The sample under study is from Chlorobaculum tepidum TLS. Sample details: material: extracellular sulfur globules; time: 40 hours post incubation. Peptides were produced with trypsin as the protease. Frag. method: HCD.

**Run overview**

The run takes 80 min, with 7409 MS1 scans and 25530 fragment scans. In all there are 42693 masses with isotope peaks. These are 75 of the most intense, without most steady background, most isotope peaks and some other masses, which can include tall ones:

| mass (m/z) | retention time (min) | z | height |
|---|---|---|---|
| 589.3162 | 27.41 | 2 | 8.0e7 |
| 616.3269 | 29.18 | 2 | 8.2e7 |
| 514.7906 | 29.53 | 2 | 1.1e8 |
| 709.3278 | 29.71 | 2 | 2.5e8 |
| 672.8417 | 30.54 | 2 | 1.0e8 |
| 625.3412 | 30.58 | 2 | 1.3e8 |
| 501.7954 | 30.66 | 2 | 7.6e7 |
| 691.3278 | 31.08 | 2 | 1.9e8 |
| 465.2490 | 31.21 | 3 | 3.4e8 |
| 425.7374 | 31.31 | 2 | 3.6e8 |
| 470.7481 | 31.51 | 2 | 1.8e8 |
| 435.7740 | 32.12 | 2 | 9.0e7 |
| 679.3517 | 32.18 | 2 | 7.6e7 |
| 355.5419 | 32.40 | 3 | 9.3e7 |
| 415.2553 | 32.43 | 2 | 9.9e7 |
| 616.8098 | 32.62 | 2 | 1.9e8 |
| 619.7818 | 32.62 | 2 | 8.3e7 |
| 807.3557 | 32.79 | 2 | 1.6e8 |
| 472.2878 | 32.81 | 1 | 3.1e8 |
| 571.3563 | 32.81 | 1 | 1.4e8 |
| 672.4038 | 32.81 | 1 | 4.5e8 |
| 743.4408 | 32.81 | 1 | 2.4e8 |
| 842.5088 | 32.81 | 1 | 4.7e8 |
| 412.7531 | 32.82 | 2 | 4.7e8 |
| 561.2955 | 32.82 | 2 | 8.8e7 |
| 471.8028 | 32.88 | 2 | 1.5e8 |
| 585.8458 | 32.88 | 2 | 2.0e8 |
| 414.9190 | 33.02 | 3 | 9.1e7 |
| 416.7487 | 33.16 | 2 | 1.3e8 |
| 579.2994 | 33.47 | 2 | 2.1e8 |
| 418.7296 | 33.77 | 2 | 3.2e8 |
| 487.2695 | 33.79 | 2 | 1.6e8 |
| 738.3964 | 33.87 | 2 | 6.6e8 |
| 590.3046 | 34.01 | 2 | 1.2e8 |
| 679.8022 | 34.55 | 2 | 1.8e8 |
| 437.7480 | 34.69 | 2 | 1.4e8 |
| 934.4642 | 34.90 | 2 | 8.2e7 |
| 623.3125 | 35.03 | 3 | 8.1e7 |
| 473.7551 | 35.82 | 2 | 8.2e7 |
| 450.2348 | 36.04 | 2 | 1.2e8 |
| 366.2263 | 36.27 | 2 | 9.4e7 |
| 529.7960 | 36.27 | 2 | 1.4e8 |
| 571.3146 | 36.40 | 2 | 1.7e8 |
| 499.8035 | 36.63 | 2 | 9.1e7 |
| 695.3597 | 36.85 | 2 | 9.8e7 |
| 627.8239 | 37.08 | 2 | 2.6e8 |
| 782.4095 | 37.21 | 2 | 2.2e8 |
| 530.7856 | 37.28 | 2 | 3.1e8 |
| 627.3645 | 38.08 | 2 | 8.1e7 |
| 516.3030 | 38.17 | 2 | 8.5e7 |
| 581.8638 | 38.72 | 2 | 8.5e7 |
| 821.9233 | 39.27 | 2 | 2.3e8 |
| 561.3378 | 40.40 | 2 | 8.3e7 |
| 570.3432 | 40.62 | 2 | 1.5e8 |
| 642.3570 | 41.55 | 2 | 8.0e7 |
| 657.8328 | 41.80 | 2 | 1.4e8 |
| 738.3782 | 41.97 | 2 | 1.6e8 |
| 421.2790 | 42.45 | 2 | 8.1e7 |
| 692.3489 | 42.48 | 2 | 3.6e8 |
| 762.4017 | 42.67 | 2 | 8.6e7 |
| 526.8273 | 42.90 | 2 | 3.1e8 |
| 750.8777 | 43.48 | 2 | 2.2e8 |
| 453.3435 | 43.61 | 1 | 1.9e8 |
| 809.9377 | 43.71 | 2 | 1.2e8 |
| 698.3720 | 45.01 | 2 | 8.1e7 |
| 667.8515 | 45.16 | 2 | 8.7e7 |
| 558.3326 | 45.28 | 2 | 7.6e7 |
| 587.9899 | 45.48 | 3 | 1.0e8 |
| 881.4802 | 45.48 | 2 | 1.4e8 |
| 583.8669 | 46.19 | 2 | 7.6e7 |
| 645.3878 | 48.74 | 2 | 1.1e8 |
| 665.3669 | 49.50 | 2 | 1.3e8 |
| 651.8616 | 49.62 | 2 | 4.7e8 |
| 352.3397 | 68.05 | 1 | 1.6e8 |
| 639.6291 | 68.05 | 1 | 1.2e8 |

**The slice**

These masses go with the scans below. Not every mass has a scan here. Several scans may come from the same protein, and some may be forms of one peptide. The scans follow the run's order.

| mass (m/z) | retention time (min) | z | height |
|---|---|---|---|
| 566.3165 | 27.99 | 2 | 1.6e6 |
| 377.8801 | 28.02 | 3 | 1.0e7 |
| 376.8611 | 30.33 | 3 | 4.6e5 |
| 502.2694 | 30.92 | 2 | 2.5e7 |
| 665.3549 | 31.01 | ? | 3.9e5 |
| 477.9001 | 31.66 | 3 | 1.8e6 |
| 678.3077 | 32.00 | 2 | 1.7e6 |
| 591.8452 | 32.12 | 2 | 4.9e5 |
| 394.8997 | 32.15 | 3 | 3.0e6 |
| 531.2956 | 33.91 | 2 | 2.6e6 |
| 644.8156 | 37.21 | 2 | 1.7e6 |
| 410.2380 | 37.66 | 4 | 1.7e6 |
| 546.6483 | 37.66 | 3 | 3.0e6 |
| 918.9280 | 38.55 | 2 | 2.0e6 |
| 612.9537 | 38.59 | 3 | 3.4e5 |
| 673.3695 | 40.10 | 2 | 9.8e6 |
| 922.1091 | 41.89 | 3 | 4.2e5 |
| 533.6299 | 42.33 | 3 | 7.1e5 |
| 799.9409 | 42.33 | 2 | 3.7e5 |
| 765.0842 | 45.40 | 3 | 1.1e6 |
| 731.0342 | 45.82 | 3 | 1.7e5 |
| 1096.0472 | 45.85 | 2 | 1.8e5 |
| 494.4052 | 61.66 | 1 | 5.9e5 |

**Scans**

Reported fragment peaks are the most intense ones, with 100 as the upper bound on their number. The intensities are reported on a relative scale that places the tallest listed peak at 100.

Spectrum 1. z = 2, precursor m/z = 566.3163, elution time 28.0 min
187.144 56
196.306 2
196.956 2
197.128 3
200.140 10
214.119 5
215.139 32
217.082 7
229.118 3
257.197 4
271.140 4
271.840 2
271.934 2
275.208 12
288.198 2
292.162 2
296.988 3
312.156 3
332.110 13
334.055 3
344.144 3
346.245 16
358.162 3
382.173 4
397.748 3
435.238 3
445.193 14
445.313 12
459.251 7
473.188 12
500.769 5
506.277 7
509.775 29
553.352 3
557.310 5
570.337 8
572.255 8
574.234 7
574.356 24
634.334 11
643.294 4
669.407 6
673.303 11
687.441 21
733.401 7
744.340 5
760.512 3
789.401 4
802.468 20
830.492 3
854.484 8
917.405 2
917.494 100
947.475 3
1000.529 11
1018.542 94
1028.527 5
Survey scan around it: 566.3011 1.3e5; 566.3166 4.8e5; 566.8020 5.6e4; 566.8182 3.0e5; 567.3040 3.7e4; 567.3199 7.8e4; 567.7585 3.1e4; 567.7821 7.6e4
Match: ITDDIEVAKK
Assignment confidence: almost certain, 99%
Source protein: ATP synthase subunit alpha (atpA, Q8KAW8)
Interpreted peaks:
187.144: a2
197.128: b2-H2O
200.140: internal AK
215.139: b2
217.082: internal TD
229.118: internal DI
257.197: y2-H2O
275.208: y2
312.156: b3-H2O
332.110: internal TDD
344.144: internal DDI
346.245: y3
358.162: internal DIE
445.193: b4
445.313: y4
459.251: y8 2+
473.188: internal DDIE
500.769: y9-H2O 2+
509.775: y9 2+
557.310: precursor-H2O 2+
574.356: y5
687.441: y6
802.468: y7
917.494: y8
1000.529: y9-H2O
1018.542: y9

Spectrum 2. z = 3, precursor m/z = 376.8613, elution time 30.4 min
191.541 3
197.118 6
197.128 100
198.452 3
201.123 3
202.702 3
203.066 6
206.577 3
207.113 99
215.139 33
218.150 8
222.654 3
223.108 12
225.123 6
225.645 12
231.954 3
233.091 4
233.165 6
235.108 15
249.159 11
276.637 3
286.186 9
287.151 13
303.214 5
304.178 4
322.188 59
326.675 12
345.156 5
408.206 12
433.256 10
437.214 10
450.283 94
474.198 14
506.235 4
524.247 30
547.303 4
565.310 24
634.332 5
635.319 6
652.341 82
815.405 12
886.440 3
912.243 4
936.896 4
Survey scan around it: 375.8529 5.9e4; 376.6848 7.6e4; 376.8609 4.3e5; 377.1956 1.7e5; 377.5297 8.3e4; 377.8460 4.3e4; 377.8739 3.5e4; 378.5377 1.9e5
Match: EIAYSDFRK
Assignment confidence: almost certain, 99%
Source protein: ATP-dependent zinc metalloprotease FtsH (ftsH-1, Q8KG41)
Interpreted peaks:
203.066: internal SD
207.113: internal AY-CO
215.139: a2
225.123: b2-H2O
225.645: y3 2+
235.108: internal AY
286.186: y2-NH3
303.214: y2
304.178: internal FR
326.675: y5 2+
408.206: y6 2+
433.256: y3-NH3
450.283: y3
506.235: internal SDFR
547.303: y4-H2O
565.310: y4
634.332: y5-H2O
635.319: y5-NH3
652.341: y5
815.405: y6
886.440: y7

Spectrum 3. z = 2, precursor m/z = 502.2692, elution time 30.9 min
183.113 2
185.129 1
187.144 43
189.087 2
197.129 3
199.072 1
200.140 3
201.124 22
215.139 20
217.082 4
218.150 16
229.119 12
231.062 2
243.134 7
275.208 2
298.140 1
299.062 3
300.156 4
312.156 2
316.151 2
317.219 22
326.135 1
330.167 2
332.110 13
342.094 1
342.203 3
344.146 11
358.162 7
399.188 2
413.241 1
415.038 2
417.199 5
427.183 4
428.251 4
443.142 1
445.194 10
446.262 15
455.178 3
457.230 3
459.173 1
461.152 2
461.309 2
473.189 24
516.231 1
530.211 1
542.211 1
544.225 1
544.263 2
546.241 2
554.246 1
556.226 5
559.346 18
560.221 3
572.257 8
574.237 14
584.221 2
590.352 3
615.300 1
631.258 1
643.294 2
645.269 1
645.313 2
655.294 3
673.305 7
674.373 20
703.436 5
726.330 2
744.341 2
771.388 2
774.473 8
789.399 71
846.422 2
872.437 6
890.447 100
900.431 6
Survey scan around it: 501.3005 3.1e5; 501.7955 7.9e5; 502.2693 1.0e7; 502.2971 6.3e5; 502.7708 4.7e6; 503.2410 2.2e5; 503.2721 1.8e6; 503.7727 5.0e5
Relative to scan 1, the neutral mass is about 128.09 Da lighter. The peaks in common include that scan's b2 and b4. Moved by the same mass: scan 1's y3 to 218.150 (y2 here), y4 to 317.219 (y3 here), y5 to 446.262 (y4 here), y6 to 559.346 (y5 here), y7 to 674.373 (y6 here).
Match: ITDDIEVAK
Assignment confidence: almost certain, 99%
Source protein: ATP synthase subunit alpha (atpA, Q8KAW8)
Interpreted peaks:
187.144: a2
189.087: internal TD-CO
197.129: b2-H2O
199.072: internal TD-H2O
200.140: y2-H2O
201.124: y2-NH3
215.139: b2
217.082: internal TD
218.150: y2
231.062: internal DD
243.134: internal IE
312.156: b3-H2O
317.219: y3
330.167: b3
332.110: internal TDD
342.203: internal IEV
344.146: internal DDI
358.162: internal DIE
417.199: a4
427.183: b4-H2O
428.251: y4-H2O
445.194: b4
446.262: y4
457.230: internal DIEV
473.189: internal DDIE
559.346: y5
674.373: y6
771.388: y7-H2O
789.399: y7
872.437: y8-H2O
890.447: y8
Apparently also in the isolation window: DLALESVKK (2+, m/z 501.80): b2 229.119, y2 275.208, b3 300.156, b4 413.241, y4 461.309, y5 590.352, y6 703.436, y7 774.473

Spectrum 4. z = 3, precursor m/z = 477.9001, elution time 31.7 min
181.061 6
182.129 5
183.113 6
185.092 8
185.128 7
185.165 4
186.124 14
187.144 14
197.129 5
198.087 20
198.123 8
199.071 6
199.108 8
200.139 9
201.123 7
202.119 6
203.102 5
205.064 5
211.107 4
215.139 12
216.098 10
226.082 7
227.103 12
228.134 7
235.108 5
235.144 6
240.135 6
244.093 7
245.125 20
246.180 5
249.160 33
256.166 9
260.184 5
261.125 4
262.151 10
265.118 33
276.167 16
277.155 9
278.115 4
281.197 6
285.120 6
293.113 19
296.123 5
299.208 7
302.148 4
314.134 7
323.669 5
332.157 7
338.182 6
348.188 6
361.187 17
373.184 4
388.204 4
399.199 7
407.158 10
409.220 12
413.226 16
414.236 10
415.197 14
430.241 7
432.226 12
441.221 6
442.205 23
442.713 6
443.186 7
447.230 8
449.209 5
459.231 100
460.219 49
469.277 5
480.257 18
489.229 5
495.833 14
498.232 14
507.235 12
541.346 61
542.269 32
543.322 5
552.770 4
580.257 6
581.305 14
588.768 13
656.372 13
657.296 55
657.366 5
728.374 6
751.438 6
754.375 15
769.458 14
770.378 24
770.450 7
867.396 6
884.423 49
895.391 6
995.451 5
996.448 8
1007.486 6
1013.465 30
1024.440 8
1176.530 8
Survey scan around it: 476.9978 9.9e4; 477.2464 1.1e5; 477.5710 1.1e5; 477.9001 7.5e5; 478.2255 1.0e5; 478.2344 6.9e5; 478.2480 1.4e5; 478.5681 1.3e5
Match: AALYENLDEHTR
Assignment confidence: almost certain, 99%
Source protein: ATP-dependent zinc metalloprotease FtsH (ftsH-1, Q8KG41)
Interpreted peaks:
256.166: b3
276.167: y2
407.158: internal YEN
413.226: y3
442.713: y7 2+
498.232: y8-H2O 2+
507.235: y8 2+
542.269: y4
580.257: y9-NH3 2+
588.768: y9 2+
657.296: y5
770.378: y6
867.396: y7-NH3
884.423: y7
995.451: y8-H2O
996.448: y8-NH3
1013.465: y8
1176.530: y9
Apparently also in the isolation window: GKLDPVIGR (2+, m/z 477.79): b2 186.124, b3 299.208, b4 414.236, y5 541.346, y6 656.372, y7 769.458

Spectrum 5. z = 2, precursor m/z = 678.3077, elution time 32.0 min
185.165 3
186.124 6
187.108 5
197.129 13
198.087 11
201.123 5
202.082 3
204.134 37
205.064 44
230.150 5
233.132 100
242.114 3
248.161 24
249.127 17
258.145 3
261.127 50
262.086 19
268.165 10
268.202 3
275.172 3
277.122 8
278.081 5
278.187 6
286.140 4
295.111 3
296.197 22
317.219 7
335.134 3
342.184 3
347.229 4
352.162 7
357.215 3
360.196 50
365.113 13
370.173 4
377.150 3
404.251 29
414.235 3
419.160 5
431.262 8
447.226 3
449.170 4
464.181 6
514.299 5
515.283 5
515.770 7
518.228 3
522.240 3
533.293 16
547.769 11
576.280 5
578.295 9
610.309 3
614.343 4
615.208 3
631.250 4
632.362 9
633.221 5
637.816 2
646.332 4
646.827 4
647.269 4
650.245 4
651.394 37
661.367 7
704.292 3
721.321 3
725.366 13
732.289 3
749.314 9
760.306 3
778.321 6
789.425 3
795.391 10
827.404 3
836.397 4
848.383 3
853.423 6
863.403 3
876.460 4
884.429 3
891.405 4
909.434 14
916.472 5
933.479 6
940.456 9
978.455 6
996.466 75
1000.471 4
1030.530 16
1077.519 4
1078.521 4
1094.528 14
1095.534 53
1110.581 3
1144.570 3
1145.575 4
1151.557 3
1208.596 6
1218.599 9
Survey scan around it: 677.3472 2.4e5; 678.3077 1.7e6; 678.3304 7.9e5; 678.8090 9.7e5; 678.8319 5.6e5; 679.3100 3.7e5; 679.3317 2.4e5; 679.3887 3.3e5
Match: M[Oxidation]GGPGSQFM[Oxidation]NIGK
Assignment confidence: almost certain, 99%
Source protein: ATP-dependent zinc metalloprotease FtsH (ftsH-1, Q8KG41)
Interpreted peaks:
186.124: y2-H2O
187.108: y2-NH3
198.087: b3-CH4SO
204.134: y2
205.064: b2
242.114: internal PGS
262.086: b3
317.219: y3
352.162: b5-CH4SO
370.173: internal PGSQ
414.235: y4-NH3
431.262: y4
514.299: y5-CH4SO
515.770: y10-CH4SO 2+
522.240: internal FM[Oxidation]NI
547.769: y10 2+
576.280: y11 2+
578.295: y5
631.250: b7
661.367: y6-CH4SO
725.366: y6
760.306: b8-H2O
778.321: b8
789.425: y7-CH4SO
836.397: y7-NH3
853.423: y7
876.460: y8-CH4SO
933.479: y9-CH4SO
940.456: y8
1030.530: y10-CH4SO
1094.528: y10
1144.570: y12-CH4SO
1145.575: y12-CH4SO iso1
1151.557: y11

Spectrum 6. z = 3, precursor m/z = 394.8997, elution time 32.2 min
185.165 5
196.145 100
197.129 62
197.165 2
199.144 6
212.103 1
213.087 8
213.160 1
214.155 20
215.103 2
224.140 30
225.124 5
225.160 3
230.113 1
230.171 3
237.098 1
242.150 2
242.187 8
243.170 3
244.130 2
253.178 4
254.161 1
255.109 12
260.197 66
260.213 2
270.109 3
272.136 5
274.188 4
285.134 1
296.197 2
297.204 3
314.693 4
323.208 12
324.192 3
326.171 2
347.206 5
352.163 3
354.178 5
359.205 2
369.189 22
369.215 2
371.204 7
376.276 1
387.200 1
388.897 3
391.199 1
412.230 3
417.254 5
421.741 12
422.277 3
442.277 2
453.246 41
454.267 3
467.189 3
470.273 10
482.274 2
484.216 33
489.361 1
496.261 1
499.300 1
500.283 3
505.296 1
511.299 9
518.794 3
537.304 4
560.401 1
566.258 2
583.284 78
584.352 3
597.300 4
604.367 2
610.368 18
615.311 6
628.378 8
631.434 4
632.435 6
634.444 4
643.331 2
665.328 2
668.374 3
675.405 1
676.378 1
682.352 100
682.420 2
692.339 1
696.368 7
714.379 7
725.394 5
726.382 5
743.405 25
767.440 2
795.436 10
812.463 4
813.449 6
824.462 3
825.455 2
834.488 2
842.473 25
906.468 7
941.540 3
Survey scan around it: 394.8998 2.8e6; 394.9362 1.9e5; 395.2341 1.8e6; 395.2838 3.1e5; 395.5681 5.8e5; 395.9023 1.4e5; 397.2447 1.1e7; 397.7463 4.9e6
Match: QIVVDRPDLK
Assignment confidence: almost certain, 99%
Source protein: ATP-dependent zinc metalloprotease FtsH (ftsH-1, Q8KG41)
Interpreted peaks:
214.155: a2
224.140: b2-H2O
225.124: b2-NH3
242.150: b2
242.187: y2-H2O
243.170: y2-NH3
260.197: y2
314.693: y5 2+
323.208: b3-H2O
324.192: b3-NH3
326.171: internal PDL
347.206: b6-H2O 2+
369.189: internal DRP
371.204: internal VDR
388.897: precursor-H2O 3+
421.741: y7 2+
422.277: b4-H2O
453.246: b8-H2O 2+
454.267: y4-H2O
470.273: internal VVDR
482.274: internal RPDL
484.216: internal DRPD
518.794: b9 2+
537.304: b5-H2O
610.368: y5-H2O
628.378: y5
725.394: y6-H2O
726.382: y6-NH3
743.405: y6
824.462: y7-H2O
825.455: y7-NH3
842.473: y7
906.468: b8-NH3
941.540: y8

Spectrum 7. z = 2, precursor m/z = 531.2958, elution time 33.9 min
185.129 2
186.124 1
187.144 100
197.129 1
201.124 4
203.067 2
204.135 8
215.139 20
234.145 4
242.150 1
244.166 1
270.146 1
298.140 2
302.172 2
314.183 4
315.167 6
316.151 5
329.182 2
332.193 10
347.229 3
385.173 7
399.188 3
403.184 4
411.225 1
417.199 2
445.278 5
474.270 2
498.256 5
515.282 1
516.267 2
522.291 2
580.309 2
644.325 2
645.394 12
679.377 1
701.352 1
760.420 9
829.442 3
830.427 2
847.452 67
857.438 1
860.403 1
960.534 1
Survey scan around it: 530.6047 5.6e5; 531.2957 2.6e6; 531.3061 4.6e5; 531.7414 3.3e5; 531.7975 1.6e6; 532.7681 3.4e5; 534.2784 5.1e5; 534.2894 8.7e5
Match: TLSDISLQGK
Assignment confidence: almost certain, 99%
Source protein: Phosphoglycerate kinase (pgk, Q8KAE1)
Interpreted peaks:
186.124: y2-H2O
187.144: a2
197.129: b2-H2O
201.124: internal LS
203.067: internal SD
204.135: y2
215.139: b2
242.150: internal LQ
298.140: internal LSD-H2O
302.172: b3
314.183: y3-H2O
315.167: y3-NH3
316.151: internal LSD
329.182: internal SLQ
332.193: y3
399.188: b4-H2O
403.184: internal SDIS
417.199: b4
445.278: y4
515.282: y5-NH3
522.291: precursor-H2O 2+
645.394: y6
760.420: y7
829.442: y8-H2O
830.427: y8-NH3
847.452: y8
960.534: y9

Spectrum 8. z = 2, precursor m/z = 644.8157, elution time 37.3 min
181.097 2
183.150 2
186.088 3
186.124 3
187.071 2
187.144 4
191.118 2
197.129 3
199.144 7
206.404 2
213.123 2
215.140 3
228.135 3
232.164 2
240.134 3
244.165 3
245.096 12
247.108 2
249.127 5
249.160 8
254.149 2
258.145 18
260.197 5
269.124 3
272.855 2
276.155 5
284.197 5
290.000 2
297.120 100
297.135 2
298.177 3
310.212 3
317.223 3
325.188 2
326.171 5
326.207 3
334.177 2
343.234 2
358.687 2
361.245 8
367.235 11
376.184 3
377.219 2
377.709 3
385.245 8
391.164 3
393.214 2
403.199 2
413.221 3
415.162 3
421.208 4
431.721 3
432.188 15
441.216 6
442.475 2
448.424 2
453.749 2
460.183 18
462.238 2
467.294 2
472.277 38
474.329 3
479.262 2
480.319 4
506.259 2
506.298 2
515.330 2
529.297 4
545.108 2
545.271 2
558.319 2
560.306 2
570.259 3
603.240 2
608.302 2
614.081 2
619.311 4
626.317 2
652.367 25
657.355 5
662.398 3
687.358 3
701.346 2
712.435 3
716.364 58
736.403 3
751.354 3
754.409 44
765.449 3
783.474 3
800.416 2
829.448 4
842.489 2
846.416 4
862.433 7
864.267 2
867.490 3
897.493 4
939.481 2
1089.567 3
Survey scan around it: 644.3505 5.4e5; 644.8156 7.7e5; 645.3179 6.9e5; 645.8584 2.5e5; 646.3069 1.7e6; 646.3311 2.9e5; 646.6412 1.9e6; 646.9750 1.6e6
Match: [Gln->pyro-Glu]-QGQYIPM[Oxidation]PVEK
Assignment confidence: almost certain, 99%
Source protein: ATP synthase subunit alpha (atpA, Q8KAW8)
Interpreted peaks:
186.088: internal GQ
197.129: internal PV
245.096: internal PM[Oxidation]
258.145: y2-H2O
269.124: a3
276.155: y2
297.120: b3
326.171: internal PVE
358.687: y6 2+
432.188: a4
441.216: internal PM[Oxidation]PV
460.183: b4
462.238: internal GQYI
472.277: y4
570.259: internal PM[Oxidation]PVE
619.311: y5
652.367: y6-CH4SO
716.364: y6
765.449: y7-CH4SO
829.448: y7

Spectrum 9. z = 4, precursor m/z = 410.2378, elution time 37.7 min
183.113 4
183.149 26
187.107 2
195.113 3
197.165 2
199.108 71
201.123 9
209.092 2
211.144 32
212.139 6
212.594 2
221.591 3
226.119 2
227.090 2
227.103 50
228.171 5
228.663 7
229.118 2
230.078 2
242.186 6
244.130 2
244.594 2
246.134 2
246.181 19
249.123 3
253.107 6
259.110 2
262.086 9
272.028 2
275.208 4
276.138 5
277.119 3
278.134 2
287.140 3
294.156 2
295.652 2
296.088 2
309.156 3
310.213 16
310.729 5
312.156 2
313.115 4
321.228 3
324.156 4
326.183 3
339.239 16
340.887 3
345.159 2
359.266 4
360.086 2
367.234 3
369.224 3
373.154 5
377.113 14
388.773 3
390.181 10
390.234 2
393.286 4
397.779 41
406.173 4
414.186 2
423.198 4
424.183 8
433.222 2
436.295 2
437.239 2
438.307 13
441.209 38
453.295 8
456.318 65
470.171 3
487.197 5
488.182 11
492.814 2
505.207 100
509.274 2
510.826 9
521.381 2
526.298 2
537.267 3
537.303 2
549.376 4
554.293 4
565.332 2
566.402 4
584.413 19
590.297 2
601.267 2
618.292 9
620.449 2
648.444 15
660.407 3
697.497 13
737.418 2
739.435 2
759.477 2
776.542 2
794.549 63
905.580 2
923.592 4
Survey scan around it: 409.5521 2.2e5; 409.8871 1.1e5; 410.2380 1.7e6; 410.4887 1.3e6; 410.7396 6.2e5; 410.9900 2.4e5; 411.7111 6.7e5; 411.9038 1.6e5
Match: KM[Oxidation]NDLPEPLKPLVK
Assignment confidence: almost certain, 99%
Source protein: ATP synthase subunit alpha (atpA, Q8KAW8)
Interpreted peaks:
183.149: internal LP-CO
199.108: internal PE-CO
201.123: internal DL-CO
209.092: internal PE-H2O
211.144: internal LP
212.139: b2-CH4SO
227.103: internal PE
228.171: y2-H2O
228.663: y4 2+
229.118: internal DL
230.078: internal ND
242.186: internal LK
244.594: b4-NH3 2+
246.181: y2
253.107: b4 2+
259.110: b2-NH3
262.086: internal M[Oxidation]N
276.138: b2
310.213: internal PLV
324.156: internal PEP
326.183: b3-CH4SO
339.239: internal PLK
340.887: y9 3+
359.266: y3
373.154: b3-NH3
377.113: internal M[Oxidation]ND
390.181: b3
397.779: y7 2+
414.186: b7-NH3 2+
436.295: internal PLKP
437.239: internal LPEP
438.307: y4-H2O
441.209: b4-CH4SO
453.295: y8-H2O 2+
456.318: y4
487.197: b4-H2O
488.182: b4-NH3
505.207: b4
510.826: y9 2+
549.376: internal PLKPL
554.293: b5-CH4SO
565.332: internal PEPLK
584.413: y5
590.297: a5
601.267: b5-NH3
618.292: b5
648.444: internal PLKPLV
697.497: y6
794.549: y7
905.580: y8-H2O
923.592: y8

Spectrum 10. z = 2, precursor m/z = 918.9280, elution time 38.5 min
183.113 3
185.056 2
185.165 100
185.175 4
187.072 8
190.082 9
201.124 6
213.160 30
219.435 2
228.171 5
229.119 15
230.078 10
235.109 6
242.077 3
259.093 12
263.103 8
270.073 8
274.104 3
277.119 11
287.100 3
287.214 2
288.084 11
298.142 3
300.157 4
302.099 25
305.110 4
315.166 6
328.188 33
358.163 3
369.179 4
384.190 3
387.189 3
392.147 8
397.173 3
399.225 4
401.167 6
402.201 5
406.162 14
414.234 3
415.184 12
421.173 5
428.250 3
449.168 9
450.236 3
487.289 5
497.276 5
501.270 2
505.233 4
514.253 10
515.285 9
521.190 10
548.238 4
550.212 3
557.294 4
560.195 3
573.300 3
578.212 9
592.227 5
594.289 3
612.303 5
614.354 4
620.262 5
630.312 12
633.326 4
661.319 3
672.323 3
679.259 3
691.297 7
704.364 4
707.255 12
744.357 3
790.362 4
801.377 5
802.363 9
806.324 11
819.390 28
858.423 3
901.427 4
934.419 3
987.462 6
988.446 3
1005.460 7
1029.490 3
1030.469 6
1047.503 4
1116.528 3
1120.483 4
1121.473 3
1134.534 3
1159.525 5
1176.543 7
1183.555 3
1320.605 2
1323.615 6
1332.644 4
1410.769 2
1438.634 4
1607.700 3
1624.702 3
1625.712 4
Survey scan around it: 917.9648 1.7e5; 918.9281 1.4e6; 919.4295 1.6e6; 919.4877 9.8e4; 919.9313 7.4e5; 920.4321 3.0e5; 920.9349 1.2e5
Match: VIDADFEEVKADSIDNG
Assignment confidence: almost certain, 99%
Source protein: DUF1232 domain-containing protein (CT2220, Q8KAE3)
Interpreted peaks:
183.113: internal SI-H2O
185.165: a2
187.072: internal DA
190.082: y2
201.124: internal SI
213.160: b2
228.171: internal VK
229.119: internal ID
230.078: internal DN
235.109: internal DF-CO
259.093: internal EE
263.103: internal DF
274.104: internal ADS
277.119: internal FE
287.100: y3-H2O
288.084: y3-NH3
300.157: internal IDA
302.099: internal DAD
305.110: y3
315.166: internal KAD
328.188: b3
358.163: internal EEV
387.189: internal ADSI
392.147: internal DFE
399.225: b4
401.167: y4-NH3
402.201: internal KADS
406.162: internal FEE
414.234: internal VKAD
415.184: internal IDAD
428.250: internal EVKA
449.168: internal DADF
505.233: y5
514.253: b5
521.190: internal DFEE
620.262: y6
633.326: a6
661.319: b6
691.297: y7
790.362: b7
801.377: y8-H2O
802.363: y8-NH3
819.390: y8
901.427: y9-NH3
1029.490: y10-H2O
1030.469: y10-NH3
1047.503: y10
1159.525: y11-NH3
1176.543: y11
1323.615: y12
1332.644: b12
1438.634: y13
1607.700: y15-NH3
1624.702: y15
1625.712: y15 iso1

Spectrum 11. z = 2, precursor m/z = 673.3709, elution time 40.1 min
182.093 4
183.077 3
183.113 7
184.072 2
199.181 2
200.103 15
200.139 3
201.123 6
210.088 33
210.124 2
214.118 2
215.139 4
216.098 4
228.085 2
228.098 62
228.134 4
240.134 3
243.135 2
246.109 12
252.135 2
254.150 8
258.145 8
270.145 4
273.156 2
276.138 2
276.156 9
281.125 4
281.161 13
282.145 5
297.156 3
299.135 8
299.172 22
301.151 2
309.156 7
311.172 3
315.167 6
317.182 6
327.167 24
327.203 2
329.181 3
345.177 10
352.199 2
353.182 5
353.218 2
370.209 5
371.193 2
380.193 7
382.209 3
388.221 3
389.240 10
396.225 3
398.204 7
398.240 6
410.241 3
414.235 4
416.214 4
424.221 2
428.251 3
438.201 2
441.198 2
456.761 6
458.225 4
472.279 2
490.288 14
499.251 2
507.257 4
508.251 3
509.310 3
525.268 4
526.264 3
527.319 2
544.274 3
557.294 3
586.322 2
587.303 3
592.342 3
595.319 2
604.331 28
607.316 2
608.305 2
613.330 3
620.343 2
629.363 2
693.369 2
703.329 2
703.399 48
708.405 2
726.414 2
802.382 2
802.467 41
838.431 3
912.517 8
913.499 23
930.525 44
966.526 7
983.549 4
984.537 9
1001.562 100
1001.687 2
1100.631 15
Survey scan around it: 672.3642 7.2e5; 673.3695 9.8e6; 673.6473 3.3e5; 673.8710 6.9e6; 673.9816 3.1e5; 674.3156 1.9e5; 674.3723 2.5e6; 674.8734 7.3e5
Match: GSTVAQVVNTLEK
Assignment confidence: almost certain, 99%
Source protein: ATP synthase subunit alpha (atpA, Q8KAW8)
Interpreted peaks:
183.113: internal TV-H2O
200.103: internal AQ
200.139: internal QV-CO
201.123: internal TV
214.118: internal VN
215.139: internal TL
216.098: internal NT
228.098: b3-H2O
228.134: internal QV
243.135: internal LE
246.109: b3
258.145: y2-H2O
276.156: y2
297.156: internal VNT-H2O
299.172: internal VAQ
311.172: internal NTL-H2O
315.167: internal VNT
317.182: a4
327.167: b4-H2O
327.203: internal QVV
329.181: internal NTL
345.177: b4
352.199: y6 2+
388.221: a5
389.240: y3
398.204: b5-H2O
398.240: internal VAQV
414.235: internal VVNT
416.214: b5
428.251: internal VNTL
456.761: y8-H2O 2+
458.225: internal NTLE
472.279: y4-H2O
490.288: y4
526.264: b6-H2O
544.274: b6
586.322: y5-H2O
587.303: y5-NH3
592.342: y11-H2O 2+
604.331: y5
703.399: y6
802.467: y7
912.517: y8-H2O
913.499: y8-NH3
930.525: y8
983.549: y9-H2O
984.537: y9-NH3
1001.562: y9
1100.631: y10

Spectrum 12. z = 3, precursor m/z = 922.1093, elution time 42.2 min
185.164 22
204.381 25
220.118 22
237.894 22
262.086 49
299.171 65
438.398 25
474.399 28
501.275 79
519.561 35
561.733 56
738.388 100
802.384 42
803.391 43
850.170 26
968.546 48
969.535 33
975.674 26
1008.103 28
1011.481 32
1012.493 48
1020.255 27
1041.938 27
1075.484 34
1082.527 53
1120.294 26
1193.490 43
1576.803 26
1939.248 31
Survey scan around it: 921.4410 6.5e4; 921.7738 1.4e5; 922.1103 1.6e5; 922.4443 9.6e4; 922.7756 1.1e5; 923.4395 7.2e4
Match: unknown

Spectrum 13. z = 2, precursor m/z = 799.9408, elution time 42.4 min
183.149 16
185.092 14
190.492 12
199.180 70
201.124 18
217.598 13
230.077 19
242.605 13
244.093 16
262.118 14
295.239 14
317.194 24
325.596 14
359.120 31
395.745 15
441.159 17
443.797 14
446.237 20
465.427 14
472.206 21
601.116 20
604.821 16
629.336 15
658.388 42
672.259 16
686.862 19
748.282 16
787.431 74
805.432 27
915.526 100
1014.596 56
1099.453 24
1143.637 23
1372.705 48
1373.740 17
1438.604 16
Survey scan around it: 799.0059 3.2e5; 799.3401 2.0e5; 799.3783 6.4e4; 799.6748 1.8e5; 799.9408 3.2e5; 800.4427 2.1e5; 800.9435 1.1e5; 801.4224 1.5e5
Match: LIDNEVKEIVEAAR
Assignment confidence: almost certain, 99%
Source protein: ATP-dependent zinc metalloprotease FtsH (ftsH-1, Q8KG41)
Interpreted peaks:
199.180: a2
230.077: internal DN
244.093: internal NE
317.194: y3
359.120: internal DNE
446.237: y4
472.206: internal IDNE
658.388: y6
686.862: y12 2+
787.431: y7
915.526: y8
1014.596: y9
1143.637: y10
1372.705: y12

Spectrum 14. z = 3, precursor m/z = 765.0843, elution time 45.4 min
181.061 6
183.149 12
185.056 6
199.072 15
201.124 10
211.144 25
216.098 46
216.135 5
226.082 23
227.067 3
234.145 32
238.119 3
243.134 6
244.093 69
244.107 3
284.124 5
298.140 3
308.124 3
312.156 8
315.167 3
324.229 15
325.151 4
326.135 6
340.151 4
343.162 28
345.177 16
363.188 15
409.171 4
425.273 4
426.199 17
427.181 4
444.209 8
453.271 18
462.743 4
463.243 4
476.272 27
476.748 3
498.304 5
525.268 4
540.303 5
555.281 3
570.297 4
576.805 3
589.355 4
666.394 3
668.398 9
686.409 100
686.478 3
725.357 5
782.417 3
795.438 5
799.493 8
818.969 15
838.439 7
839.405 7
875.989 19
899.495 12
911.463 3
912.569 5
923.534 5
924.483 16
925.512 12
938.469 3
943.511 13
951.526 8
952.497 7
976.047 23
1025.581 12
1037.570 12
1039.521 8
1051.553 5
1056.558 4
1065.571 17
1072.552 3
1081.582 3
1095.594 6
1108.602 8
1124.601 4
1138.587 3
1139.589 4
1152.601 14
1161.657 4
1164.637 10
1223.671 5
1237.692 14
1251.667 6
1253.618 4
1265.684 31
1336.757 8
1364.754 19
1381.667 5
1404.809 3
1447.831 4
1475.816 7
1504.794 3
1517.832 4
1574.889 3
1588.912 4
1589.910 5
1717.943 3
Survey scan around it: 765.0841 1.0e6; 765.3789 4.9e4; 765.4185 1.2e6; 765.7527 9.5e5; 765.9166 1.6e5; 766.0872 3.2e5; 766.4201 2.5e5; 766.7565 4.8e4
Match: NEVTVNPVRDEQLIPLLESK
Assignment confidence: almost certain, 99%
Source protein: ATP-dependent zinc metalloprotease FtsH (ftsH-1, Q8KG41)
Interpreted peaks:
183.149: internal IP-CO
201.124: internal VT
211.144: internal IP
216.098: a2
216.135: y2-H2O
226.082: b2-H2O
227.067: b2-NH3
234.145: y2
243.134: internal LE
244.093: b2
315.167: a3
324.229: internal LIP
325.151: b3-H2O
326.135: b3-NH3
343.162: b3
345.177: y3-H2O
363.188: y3
426.199: b4-H2O
427.181: b4-NH3
444.209: b4
453.271: internal PLLE
476.272: y4
525.268: b5-H2O
540.303: internal PLLES
589.355: y5
668.398: y6-H2O
686.409: y6
725.357: internal PVRDEQ
799.493: y7
818.969: y14 2+
875.989: y15 2+
912.569: y8
976.047: y17 2+
1025.581: y18 2+
1081.582: y19-NH3 2+
1253.618: b11
1381.667: b12

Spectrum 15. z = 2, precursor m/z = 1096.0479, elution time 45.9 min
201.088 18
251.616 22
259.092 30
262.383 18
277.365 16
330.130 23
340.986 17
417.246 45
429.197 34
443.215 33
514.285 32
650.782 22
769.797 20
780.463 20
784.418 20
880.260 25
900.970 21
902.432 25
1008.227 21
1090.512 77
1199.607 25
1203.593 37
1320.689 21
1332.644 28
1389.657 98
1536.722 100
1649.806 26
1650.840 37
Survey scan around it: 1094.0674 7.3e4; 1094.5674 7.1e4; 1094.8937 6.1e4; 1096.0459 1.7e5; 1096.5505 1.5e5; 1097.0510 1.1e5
Match: VAEEIIFGEISTGAQNDLER
Assignment confidence: highly likely, 90%
Source protein: ATP-dependent zinc metalloprotease FtsH (ftsH-1, Q8KG41)
Interpreted peaks:
201.088: internal AE
259.092: internal EE
330.130: internal AEE
417.246: y3
429.197: b4
443.215: internal AEEI
784.418: b7-H2O
902.432: y8
1090.512: y10
1203.593: y11
1332.644: y12
1389.657: y13
1536.722: y14
1649.806: y15

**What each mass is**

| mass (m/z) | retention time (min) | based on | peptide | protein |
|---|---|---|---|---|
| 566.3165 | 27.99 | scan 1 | ITDDIEVAKK | atpA |
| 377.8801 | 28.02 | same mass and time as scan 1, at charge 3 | ITDDIEVAKK | atpA |
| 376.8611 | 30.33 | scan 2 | EIAYSDFRK | ftsH-1 |
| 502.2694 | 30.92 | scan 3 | ITDDIEVAK | atpA |
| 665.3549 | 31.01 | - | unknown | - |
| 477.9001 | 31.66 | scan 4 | AALYENLDEHTR | ftsH-1 |
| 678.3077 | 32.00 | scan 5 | M[Oxidation]GGPGSQFM[Oxidation]NIGK | ftsH-1 |
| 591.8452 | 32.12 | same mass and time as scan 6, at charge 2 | QIVVDRPDLK | ftsH-1 |
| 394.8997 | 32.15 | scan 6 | QIVVDRPDLK | ftsH-1 |
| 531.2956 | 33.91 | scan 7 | TLSDISLQGK | pgk |
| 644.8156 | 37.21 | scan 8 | [Gln->pyro-Glu]-QGQYIPM[Oxidation]PVEK | atpA |
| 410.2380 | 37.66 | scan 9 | KM[Oxidation]NDLPEPLKPLVK | atpA |
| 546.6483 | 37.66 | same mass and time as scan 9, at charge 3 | KM[Oxidation]NDLPEPLKPLVK | atpA |
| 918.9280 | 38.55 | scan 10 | VIDADFEEVKADSIDNG | DUF1232 domain-containing protein (Q8KAE3) |
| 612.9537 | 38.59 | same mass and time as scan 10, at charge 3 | VIDADFEEVKADSIDNG | DUF1232 domain-containing protein (Q8KAE3) |
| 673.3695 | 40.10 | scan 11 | GSTVAQVVNTLEK | atpA |
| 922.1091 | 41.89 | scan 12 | unknown | - |
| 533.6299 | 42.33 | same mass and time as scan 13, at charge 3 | LIDNEVKEIVEAAR | ftsH-1 |
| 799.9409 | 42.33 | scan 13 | LIDNEVKEIVEAAR | ftsH-1 |
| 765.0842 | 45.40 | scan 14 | NEVTVNPVRDEQLIPLLESK | ftsH-1 |
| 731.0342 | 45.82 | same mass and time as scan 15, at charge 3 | VAEEIIFGEISTGAQNDLER | ftsH-1 |
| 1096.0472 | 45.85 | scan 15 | VAEEIIFGEISTGAQNDLER | ftsH-1 |
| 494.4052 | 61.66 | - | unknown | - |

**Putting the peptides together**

- Scans 1, 3, 8, 9 and 11: 5 peptides of ATP synthase subunit alpha (atpA, Q8KAW8). These scans cover residues 204-216, 306-328 and 442-452 of its 526 residues.
- Scans 2, 4, 5, 6, 13, 14 and 15: 7 peptides of ATP-dependent zinc metalloprotease FtsH (ftsH-1, Q8KG41). These scans cover residues 52-60, 111-130, 167-179, 182-193, 362-371, 521-540 and 587-600 of its 706 residues.